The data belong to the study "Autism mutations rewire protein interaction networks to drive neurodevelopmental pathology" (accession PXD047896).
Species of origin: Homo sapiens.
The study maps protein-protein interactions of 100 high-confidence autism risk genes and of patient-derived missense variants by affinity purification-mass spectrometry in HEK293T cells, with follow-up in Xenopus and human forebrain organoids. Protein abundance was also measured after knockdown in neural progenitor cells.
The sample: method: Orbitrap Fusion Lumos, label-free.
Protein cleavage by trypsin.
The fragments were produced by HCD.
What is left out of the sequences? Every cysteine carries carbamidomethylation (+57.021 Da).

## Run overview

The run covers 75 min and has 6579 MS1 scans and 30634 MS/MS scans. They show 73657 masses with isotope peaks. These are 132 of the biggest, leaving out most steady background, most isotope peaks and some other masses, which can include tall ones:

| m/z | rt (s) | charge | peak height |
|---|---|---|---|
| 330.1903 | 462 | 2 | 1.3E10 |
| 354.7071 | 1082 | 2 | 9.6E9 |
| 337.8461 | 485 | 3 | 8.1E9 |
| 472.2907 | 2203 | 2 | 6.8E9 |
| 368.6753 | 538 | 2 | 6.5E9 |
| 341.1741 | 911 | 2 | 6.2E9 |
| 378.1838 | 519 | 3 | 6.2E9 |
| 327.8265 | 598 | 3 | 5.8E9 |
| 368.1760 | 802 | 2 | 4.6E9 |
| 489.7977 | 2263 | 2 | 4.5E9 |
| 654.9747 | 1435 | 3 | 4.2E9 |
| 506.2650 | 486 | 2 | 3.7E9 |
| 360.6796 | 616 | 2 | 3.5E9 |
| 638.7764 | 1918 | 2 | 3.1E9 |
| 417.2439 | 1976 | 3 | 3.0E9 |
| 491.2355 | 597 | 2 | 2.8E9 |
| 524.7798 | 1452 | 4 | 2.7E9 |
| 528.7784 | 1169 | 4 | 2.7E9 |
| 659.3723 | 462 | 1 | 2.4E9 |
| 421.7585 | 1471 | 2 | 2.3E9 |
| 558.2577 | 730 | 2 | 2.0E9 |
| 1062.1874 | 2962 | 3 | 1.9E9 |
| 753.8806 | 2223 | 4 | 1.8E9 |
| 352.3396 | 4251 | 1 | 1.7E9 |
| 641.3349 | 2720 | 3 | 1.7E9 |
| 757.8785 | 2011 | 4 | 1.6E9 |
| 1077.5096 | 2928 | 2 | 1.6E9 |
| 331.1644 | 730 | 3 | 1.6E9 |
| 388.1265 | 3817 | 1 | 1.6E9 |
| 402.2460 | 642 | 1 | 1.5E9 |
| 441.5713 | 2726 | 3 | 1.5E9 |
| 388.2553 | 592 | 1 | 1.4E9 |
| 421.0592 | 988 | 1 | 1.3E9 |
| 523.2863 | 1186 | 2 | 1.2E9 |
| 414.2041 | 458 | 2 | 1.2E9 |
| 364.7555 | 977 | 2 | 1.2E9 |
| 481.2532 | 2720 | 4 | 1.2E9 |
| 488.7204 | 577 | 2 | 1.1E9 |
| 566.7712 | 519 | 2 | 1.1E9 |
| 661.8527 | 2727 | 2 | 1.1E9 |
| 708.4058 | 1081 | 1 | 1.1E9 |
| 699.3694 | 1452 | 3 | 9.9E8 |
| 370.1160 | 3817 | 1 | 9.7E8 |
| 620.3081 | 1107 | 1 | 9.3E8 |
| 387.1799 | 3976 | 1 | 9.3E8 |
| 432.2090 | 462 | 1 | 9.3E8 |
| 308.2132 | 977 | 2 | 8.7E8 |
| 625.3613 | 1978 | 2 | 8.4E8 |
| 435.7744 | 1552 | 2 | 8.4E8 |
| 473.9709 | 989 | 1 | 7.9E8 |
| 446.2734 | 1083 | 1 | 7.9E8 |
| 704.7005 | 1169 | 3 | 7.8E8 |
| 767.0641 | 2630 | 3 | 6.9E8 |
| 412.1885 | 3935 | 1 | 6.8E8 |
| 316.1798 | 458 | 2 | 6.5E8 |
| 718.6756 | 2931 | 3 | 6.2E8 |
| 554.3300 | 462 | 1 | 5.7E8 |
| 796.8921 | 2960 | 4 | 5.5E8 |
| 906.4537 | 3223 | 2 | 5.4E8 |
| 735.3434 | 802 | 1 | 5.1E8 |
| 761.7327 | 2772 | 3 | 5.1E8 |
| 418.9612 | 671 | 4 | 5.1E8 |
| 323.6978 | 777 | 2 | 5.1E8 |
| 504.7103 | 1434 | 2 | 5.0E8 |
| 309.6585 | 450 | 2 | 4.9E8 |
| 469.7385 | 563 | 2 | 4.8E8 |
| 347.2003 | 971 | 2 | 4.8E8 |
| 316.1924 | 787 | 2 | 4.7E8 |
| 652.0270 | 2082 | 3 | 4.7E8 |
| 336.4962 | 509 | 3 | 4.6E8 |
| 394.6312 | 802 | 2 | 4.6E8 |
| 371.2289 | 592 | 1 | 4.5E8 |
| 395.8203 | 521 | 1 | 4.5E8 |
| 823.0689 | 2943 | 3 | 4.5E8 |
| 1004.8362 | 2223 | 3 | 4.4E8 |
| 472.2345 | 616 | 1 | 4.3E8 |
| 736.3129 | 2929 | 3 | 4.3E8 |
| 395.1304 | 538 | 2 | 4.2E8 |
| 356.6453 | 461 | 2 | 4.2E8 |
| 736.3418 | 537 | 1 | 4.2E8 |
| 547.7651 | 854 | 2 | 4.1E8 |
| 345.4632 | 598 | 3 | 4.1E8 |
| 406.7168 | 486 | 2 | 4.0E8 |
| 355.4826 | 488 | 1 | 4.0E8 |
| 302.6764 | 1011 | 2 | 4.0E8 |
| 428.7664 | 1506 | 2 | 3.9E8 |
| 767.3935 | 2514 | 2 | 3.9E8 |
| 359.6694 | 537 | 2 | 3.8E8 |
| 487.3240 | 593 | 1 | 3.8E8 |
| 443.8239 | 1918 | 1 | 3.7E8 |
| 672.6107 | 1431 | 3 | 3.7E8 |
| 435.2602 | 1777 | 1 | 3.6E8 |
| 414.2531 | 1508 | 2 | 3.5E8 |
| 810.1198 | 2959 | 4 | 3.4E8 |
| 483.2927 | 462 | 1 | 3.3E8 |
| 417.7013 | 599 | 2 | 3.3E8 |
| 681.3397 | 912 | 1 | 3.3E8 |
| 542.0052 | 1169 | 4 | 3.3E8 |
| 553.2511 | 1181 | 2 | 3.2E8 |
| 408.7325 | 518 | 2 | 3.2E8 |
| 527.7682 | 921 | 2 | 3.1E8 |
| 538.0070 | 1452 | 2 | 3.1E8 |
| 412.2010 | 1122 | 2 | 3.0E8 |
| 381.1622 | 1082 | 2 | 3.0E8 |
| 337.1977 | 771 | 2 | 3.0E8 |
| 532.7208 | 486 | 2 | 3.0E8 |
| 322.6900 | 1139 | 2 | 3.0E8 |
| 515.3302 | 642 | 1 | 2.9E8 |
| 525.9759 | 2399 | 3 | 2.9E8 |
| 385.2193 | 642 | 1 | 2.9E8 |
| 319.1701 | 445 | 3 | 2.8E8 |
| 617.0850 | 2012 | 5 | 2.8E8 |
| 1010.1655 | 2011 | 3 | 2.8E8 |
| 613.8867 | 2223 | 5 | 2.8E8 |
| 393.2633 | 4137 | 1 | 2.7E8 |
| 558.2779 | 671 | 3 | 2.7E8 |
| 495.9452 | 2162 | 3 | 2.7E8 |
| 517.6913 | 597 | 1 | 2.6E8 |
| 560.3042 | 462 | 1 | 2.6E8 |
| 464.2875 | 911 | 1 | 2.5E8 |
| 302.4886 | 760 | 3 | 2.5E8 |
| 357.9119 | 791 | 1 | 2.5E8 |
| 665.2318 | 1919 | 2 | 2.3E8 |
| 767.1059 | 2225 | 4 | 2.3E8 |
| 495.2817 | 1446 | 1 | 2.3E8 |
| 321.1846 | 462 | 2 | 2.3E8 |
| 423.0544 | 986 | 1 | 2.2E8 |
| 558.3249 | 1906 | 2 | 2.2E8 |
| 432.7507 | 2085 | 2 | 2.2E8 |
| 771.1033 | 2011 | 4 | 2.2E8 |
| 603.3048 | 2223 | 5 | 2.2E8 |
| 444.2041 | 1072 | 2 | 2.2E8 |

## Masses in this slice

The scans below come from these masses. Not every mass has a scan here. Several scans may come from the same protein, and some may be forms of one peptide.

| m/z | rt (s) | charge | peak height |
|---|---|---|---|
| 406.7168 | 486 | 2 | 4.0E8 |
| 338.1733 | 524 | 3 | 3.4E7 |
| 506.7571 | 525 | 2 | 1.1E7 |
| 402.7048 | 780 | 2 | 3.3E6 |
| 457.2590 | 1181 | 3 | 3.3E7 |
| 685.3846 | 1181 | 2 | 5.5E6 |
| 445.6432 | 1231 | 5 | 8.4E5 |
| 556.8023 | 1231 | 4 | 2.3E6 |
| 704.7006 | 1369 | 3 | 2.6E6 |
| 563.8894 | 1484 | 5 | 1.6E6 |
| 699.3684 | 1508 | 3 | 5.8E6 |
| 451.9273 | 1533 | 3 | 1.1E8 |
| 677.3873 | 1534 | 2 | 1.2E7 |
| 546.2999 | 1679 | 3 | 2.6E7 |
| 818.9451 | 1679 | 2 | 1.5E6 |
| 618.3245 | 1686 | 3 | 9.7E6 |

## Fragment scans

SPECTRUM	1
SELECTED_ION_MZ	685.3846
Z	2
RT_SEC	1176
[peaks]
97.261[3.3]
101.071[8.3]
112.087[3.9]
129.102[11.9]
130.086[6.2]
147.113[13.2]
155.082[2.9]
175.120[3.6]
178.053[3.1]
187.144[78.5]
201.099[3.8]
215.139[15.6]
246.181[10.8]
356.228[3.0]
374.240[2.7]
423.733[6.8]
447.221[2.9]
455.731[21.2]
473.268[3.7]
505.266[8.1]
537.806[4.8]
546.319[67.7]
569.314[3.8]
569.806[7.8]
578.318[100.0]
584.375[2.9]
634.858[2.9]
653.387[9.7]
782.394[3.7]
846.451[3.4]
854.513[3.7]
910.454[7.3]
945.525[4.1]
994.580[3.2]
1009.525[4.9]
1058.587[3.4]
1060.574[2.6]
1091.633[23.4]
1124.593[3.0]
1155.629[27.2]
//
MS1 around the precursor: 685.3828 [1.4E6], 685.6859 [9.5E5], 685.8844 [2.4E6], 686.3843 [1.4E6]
Proposed peptide: TLPGM[Oxidation]NRPIQVK
Estimated confidence: confident, 98%
Close rivals: n/a
Protein: CUGBP Elav-like family member 4 (CELF4, Q9BZC1) (or a close relative)
Fragment annotation:
  101.071 Q immonium
  112.087 R-NH3 immonium
  129.102 y1-H2O+
  130.086 y1-NH3+
  147.113 y1+
  155.082 int PG
  187.144 a2+
  215.139 b2+
  246.181 y2+
  356.228 y3-H2O+
  374.240 y3+
  546.319 y10-CH4SO++
  569.806 y10-NH3++
  578.318 y10++
  584.375 y5+
  634.858 y11++
  653.387 precursor-CH4SO++
  854.513 y7+
  994.580 y9-CH4SO+
  1058.587 y9+
  1091.633 y10-CH4SO+
  1124.593 b10+
  1155.629 y10+

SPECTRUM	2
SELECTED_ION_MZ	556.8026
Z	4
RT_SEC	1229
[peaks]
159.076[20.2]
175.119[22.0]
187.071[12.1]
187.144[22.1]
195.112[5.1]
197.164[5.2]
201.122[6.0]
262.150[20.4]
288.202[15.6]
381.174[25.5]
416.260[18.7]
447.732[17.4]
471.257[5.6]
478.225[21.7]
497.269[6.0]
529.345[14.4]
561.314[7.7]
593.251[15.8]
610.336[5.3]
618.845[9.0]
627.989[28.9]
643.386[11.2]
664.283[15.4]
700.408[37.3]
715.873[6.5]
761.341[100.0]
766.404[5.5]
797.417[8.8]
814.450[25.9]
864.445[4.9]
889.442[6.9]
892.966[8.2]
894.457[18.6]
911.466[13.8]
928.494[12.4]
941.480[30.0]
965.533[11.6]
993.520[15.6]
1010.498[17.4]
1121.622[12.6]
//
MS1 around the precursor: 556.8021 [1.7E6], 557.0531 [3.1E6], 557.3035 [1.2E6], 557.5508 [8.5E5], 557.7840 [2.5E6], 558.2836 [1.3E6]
Proposed peptide: KTLPGMNRPIQVKPADSESR
Estimated confidence: confident, 99%
Close rivals: n/a
Protein: CUGBP Elav-like family member 4 (CELF4, Q9BZC1) (or a close relative)
Fragment annotation:
  159.076 int AD-CO
  175.119 y1+
  187.071 int AD
  262.150 y2+
  381.174 y7++
  478.225 y4+
  593.251 y5+
  610.336 b6-H2O+
  618.845 b11++
  627.989 y17+++
  664.283 y6+
  761.341 y7+
  864.445 y15++
  889.442 y8+
  941.480 y17++

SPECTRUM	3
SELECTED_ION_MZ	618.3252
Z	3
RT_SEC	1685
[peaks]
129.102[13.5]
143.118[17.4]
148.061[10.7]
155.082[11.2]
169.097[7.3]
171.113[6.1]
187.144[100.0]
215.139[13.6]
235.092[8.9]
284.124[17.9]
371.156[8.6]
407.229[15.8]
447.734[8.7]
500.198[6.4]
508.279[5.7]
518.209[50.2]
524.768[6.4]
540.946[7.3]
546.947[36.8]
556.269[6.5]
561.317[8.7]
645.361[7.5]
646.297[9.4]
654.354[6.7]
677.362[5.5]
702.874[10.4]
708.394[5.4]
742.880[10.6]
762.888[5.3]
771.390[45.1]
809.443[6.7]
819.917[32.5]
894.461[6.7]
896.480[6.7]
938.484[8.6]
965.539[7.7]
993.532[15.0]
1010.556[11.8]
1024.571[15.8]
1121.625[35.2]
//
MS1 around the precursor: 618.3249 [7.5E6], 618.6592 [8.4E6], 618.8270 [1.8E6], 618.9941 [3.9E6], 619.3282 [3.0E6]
Proposed peptide: TLPGMNRPIQVKPADSE
Estimated confidence: confident, 99%
Close rivals: n/a
Protein: CUGBP Elav-like family member 4 (CELF4, Q9BZC1) (or a close relative)
Fragment annotation:
  148.061 y1+
  155.082 int PG
  169.097 int PA
  187.144 a2+
  215.139 b2+
  235.092 y2+
  284.124 int PAD
  371.156 int PADS
  500.198 y5-H2O+
  518.209 y5+
  546.947 y15+++
  556.269 int PGMNR
  677.362 y12++
  708.394 b13-NH3++
  742.880 y13++
  771.390 y14++
  819.917 y15++

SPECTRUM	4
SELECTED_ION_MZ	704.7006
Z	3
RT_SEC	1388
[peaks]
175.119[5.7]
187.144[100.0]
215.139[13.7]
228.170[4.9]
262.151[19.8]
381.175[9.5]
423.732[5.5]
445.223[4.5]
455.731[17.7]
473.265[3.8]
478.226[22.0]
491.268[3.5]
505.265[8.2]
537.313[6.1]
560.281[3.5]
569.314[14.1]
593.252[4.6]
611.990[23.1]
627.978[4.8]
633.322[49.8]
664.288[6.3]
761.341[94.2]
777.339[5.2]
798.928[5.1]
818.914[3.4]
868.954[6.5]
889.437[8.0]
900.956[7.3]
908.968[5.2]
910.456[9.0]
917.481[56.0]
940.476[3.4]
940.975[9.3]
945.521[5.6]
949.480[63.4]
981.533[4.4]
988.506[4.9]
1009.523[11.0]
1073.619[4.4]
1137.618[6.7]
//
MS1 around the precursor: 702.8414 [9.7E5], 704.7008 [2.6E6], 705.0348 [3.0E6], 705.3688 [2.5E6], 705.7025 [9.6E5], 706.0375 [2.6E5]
Compared with scan 1, this peptide measures about 742.33 Da heavier. Recurring here: that scan's b2+. Moved by the same mass, divided by the ion's charge: scan 1's y1+ to 889.437 (y8+ here), y2+ to 988.506 (y9+ here), y10++ to 949.480 (y17++ here).
Proposed peptide: TLPGM[Oxidation]NRPIQVKPADSESR
Estimated confidence: confident, 99%
Close rivals: n/a
Protein: CUGBP Elav-like family member 4 (CELF4, Q9BZC1) (or a close relative)
Fragment annotation:
  175.119 y1+
  187.144 a2+
  215.139 b2+
  228.170 int VK
  262.151 y2+
  381.175 y7++
  445.223 y8++
  478.226 y4+
  593.252 y5+
  633.322 y17+++
  664.288 y6+
  761.341 y7+
  798.928 y14++
  868.954 y16-CH4SO++
  889.437 y8+
  900.956 y16++
  917.481 y17-CH4SO++
  940.476 y17-H2O++
  940.975 y17-NH3++
  949.480 y17++
  988.506 y9+

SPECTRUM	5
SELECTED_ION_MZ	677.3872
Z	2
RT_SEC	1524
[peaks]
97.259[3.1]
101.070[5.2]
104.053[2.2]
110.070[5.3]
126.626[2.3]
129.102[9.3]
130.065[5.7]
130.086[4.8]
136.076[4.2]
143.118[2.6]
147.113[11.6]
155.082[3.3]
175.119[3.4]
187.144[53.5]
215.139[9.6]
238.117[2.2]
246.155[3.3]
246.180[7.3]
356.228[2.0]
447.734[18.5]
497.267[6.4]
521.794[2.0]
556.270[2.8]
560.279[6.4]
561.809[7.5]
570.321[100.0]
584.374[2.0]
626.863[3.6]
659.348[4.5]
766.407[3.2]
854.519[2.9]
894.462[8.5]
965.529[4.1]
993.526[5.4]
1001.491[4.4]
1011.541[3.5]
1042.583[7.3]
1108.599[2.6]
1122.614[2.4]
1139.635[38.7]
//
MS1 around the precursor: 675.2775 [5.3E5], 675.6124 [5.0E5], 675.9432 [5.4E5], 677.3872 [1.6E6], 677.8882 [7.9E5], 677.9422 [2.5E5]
Against scan 1, the neutral mass is about 15.99 Da lighter. The peaks in common include scan 1's b2+, y1+, y2+, y5+ and y7+. Shifted by that mass, divided by the ion's charge: that scan's b10+ to 1108.599, y9+ to 1042.583, y10+ to 1139.635, y10++ to 570.321, y11++ to 626.863.
Proposed peptide: TLPGMNRPIQVK
Estimated confidence: confident, 99%
Close rivals: n/a
Protein: CUGBP Elav-like family member 4 (CELF4, Q9BZC1) (or a close relative)
Fragment annotation:
  101.070 Q immonium
  104.053 M immonium
  129.102 y1-H2O+
  130.086 y1-NH3+
  147.113 y1+
  155.082 int PG
  187.144 a2+
  215.139 b2+
  246.180 y2+
  356.228 y3-H2O+
  521.794 y9++
  556.270 int PGMNR
  561.809 y10-NH3++
  570.321 y10++
  584.374 y5+
  626.863 y11++
  854.519 y7+
  1042.583 y9+
  1108.599 b10+
  1122.614 y10-NH3+
  1139.635 y10+

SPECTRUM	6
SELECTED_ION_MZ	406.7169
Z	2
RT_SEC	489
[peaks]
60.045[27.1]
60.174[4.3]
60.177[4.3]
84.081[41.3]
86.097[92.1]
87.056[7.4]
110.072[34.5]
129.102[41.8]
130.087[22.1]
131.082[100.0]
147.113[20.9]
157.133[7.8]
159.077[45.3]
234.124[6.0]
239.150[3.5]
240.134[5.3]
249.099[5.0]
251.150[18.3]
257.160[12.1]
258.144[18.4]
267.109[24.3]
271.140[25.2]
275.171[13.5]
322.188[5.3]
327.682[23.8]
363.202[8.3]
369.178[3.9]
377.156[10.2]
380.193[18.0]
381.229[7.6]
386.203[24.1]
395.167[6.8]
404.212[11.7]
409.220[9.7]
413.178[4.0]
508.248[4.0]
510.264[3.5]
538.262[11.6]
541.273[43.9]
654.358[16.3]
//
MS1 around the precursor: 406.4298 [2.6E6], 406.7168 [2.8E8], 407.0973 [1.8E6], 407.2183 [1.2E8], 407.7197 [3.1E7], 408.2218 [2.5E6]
Proposed peptide: SALHEQK
Estimated confidence: confident, 99%
Close rivals: n/a
Protein: CUGBP Elav-like family member 4 (CELF4, Q9BZC1) (or a close relative)
Fragment annotation:
  60.045 a1+
  84.081 K-NH3 immonium
  86.097 L/I immonium
  110.072 H immonium
  129.102 y1-H2O+
  130.087 y1-NH3+
  131.082 a2+
  147.113 y1+
  159.077 b2+
  249.099 int HE-H2O
  251.150 int LH
  257.160 y2-H2O+
  258.144 y2-NH3+
  267.109 int HE
  271.140 y4++
  275.171 y2+
  322.188 int ALH
  327.682 y5++
  363.202 y6++
  377.156 int HEQ-H2O
  380.193 int LHE
  386.203 y3-H2O+
  395.167 int HEQ
  404.212 y3+
  409.220 b4+
  508.248 int LHEQ
  510.264 a5+
  538.262 b5+
  541.273 y4+
  654.358 y5+

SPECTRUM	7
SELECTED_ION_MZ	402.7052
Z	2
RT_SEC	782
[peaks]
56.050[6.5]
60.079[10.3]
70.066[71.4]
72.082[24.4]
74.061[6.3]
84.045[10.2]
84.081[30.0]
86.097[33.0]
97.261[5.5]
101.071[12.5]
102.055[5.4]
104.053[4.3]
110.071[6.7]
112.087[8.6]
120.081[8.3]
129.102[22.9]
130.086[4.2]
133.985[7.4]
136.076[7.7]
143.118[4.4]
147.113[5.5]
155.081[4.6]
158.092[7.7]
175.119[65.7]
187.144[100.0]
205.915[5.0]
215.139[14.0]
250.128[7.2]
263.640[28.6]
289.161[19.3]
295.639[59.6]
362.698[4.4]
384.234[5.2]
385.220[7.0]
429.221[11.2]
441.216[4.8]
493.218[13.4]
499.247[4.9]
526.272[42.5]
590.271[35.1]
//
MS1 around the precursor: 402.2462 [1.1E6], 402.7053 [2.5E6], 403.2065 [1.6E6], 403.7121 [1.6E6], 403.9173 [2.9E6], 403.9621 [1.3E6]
Relative to scan 1, this peptide measures about 565.36 Da lighter. The peaks in common include that scan's b2+. Moved by the same mass, divided by the ion's charge: scan 1's y7+ to 289.161 (y2+ here), y9+ to 493.218 (y4+ here), y10+ to 590.271 (y5+ here), y10++ to 295.639 (y5++ here).
Proposed peptide: TLPGM[Oxidation]NR
Estimated confidence: fairly confident, 95%
Close rivals: n/a
Protein: CUGBP Elav-like family member 4 (CELF4, Q9BZC1) (or a close relative)
Fragment annotation:
  70.066 P immonium
  74.061 a1+
  86.097 L/I immonium
  104.053 M immonium
  112.087 R-NH3 immonium
  155.081 int PG
  158.092 y1-NH3+
  175.119 y1+
  187.144 a2+
  215.139 b2+
  263.640 y5-CH4SO++
  289.161 y2+
  295.639 y5++
  429.221 y4-CH4SO+
  493.218 y4+
  526.272 y5-CH4SO+
  590.271 y5+

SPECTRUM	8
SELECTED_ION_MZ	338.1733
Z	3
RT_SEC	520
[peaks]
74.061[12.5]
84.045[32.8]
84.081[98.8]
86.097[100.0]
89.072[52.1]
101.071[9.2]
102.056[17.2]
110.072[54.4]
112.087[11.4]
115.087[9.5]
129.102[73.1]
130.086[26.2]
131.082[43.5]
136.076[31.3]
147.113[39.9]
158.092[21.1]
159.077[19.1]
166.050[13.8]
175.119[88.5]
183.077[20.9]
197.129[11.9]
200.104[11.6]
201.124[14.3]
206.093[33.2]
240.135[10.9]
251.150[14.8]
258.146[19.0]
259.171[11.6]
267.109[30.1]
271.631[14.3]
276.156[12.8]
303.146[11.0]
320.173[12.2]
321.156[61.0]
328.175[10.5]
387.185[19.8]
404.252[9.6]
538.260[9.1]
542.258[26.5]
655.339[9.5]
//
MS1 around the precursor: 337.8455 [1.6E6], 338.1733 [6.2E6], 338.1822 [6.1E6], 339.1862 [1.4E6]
Proposed peptide: AQSALHEQ[Deamidated]K
Estimated confidence: confident, 99%
Close rivals: n/a
Protein: CUGBP Elav-like family member 4 (CELF4, Q9BZC1) (or a close relative)
Fragment annotation:
  74.061 y1++
  84.045 E-H2O immonium
  84.081 K-NH3 immonium
  86.097 L/I immonium
  101.071 Q immonium
  102.056 E immonium
  110.072 H immonium
  129.102 y1-H2O+
  130.086 y1-NH3+
  147.113 y1+
  183.077 b2-NH3+
  200.104 b2+
  258.146 y2-H2O+
  271.631 y4++
  276.156 y2+
  328.175 y5++
  387.185 y3-H2O+
  542.258 y4+
  655.339 y5+

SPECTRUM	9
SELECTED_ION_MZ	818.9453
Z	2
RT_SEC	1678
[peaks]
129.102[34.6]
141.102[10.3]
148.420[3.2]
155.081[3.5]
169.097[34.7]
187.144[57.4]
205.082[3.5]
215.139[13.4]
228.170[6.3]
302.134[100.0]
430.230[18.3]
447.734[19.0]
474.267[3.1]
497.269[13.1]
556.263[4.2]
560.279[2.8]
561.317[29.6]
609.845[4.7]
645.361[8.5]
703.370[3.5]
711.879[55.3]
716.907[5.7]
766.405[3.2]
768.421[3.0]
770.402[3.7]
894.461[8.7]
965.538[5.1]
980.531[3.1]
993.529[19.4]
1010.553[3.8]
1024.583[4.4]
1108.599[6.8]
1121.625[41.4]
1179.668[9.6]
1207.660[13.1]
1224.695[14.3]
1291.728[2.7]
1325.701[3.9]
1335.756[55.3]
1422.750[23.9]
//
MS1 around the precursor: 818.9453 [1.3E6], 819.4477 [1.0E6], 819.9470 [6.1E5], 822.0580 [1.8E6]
Compared with scan 3, the neutral mass is about 216.08 Da lighter. The peaks in common include scan 3's b2+. Shifted by that mass, divided by the ion's charge: that scan's y5+ to 302.134 (y3+ here), y15++ to 711.879 (y13++ here).
Proposed peptide: TLPGMNRPIQVKPAD
Estimated confidence: confident, 99%
Close rivals: n/a
Protein: CUGBP Elav-like family member 4 (CELF4, Q9BZC1) (or a close relative)
Fragment annotation:
  141.102 int PA-CO
  155.081 int PG
  169.097 int PA
  187.144 a2+
  205.082 y2+
  215.139 b2+
  228.170 int VK
  302.134 y3+
  430.230 y4+
  556.263 int PGMNR
  703.370 y13-NH3++
  711.879 y13++
  716.907 b13++
  768.421 y14++
  770.402 b7+
  980.531 b9+
  1108.599 b10+
  1179.668 a11+
  1207.660 b11+
  1325.701 y12+
  1335.756 b12+
  1422.750 y13+

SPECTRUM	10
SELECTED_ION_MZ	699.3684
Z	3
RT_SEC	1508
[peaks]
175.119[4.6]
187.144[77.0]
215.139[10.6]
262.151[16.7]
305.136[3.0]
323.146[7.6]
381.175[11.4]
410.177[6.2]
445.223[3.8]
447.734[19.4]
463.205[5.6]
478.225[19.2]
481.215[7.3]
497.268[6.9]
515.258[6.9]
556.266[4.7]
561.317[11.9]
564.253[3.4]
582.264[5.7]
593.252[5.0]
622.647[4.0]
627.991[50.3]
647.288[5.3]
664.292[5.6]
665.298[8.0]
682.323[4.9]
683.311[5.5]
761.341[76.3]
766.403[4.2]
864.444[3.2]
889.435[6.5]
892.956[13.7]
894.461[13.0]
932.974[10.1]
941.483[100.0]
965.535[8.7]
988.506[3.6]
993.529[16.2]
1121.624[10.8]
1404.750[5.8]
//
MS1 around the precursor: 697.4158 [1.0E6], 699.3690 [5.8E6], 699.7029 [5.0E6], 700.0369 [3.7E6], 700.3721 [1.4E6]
Relative to scan 4, the neutral mass is about 16.00 Da lighter. Shared peaks include that scan's y4+, y5+, y6+, y7+, y7++, y8+, y8++ and y9+. Shifted by that mass, divided by the ion's charge: scan 4's y16++ to 892.956, y17++ to 941.483, y17+++ to 627.991.
Proposed peptide: TLPGMNRPIQVKPADSESR
Estimated confidence: confident, 99%
Close rivals: n/a
Protein: CUGBP Elav-like family member 4 (CELF4, Q9BZC1) (or a close relative)
Fragment annotation:
  175.119 y1+
  187.144 a2+
  215.139 b2+
  262.151 y2+
  381.175 y7++
  445.223 y8++
  478.225 y4+
  556.266 int PGMNR
  593.252 y5+
  627.991 y17+++
  664.292 y6+
  761.341 y7+
  864.444 y15++
  889.435 y8+
  892.956 y16++
  932.974 y17-NH3++
  941.483 y17++
  988.506 y9+

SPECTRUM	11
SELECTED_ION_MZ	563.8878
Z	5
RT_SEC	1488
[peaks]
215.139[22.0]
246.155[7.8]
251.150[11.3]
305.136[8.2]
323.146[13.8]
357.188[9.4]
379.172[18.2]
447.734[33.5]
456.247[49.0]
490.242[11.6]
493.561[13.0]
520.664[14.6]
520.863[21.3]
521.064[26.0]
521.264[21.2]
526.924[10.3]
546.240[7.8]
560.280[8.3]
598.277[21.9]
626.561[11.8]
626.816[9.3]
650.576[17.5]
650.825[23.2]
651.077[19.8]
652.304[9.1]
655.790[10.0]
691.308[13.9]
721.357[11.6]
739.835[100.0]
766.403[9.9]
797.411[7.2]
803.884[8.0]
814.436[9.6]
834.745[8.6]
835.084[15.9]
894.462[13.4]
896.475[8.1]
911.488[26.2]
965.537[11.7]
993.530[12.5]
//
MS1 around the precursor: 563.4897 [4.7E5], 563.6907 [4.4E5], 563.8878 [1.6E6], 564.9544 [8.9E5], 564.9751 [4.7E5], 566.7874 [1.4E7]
Proposed peptide: TLPGMNRPIQVKPADSESRGGSSCLR via the M+2 peak
Estimated confidence: tentative, 40%
Close rivals: TLPGMN[Deamidated]RPIQVKPADSESRGGSSCLR via the M+1 peak (tentative, 40%); TLPGMNRPIQ[Deamidated]VKPADSESRGGSSCLR via the M+1 peak (doubtful, 10%)
Protein: CUGBP Elav-like family member 4 (CELF4, Q9BZC1)
Fragment annotation, assuming the first:
  215.139 b2+
  490.242 y9++
  493.561 y14+++
  520.664 y24^5
  520.863 y24^5 isotope
  521.064 y24^5 2nd isotope
  521.264 y24^5 3rd isotope
  598.277 y11++
  655.790 y12++
  691.308 y13++
  739.835 y14++
  803.884 y15++
  834.745 y23+++
  835.084 y23+++ isotope

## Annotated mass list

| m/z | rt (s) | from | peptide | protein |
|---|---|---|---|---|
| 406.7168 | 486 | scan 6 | SALHEQK | CELF4 (or a close relative) |
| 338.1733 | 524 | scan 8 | AQSALHEQ[Deamidated]K | CELF4 (or a close relative) |
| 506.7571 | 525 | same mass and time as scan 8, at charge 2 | AQSALHEQ[Deamidated]K | CELF4 (or a close relative) |
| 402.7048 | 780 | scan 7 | TLPGM[Oxidation]NR | CELF4 (or a close relative) |
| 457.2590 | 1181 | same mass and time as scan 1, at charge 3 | TLPGM[Oxidation]NRPIQVK | CELF4 (or a close relative) |
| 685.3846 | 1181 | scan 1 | TLPGM[Oxidation]NRPIQVK | CELF4 (or a close relative) |
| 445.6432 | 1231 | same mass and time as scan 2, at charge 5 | KTLPGMNRPIQVKPADSESR | CELF4 (or a close relative) |
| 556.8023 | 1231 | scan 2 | KTLPGMNRPIQVKPADSESR | CELF4 (or a close relative) |
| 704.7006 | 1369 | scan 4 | TLPGM[Oxidation]NRPIQVKPADSESR | CELF4 (or a close relative) |
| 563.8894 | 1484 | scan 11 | TLPGMNRPIQVKPADSESRGGSSCLR via the M+2 peak (uncertain) | CELF4 |
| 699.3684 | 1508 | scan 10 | TLPGMNRPIQVKPADSESR | CELF4 (or a close relative) |
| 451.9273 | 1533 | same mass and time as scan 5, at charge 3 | TLPGMNRPIQVK | CELF4 (or a close relative) |
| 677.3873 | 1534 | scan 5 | TLPGMNRPIQVK | CELF4 (or a close relative) |
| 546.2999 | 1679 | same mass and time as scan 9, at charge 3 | TLPGMNRPIQVKPAD | CELF4 (or a close relative) |
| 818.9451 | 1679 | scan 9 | TLPGMNRPIQVKPAD | CELF4 (or a close relative) |
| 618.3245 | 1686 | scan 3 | TLPGMNRPIQVKPADSE | CELF4 (or a close relative) |

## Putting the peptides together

- Scans 1, 2, 3, 4, 5, 6, 7, 8, 9, 10 and 11: 9 peptides of CUGBP Elav-like family member 4 (CELF4, Q9BZC1). These scans cover residues 111-145 of its 486 residues. 8 of the peptides could also come from a close relative.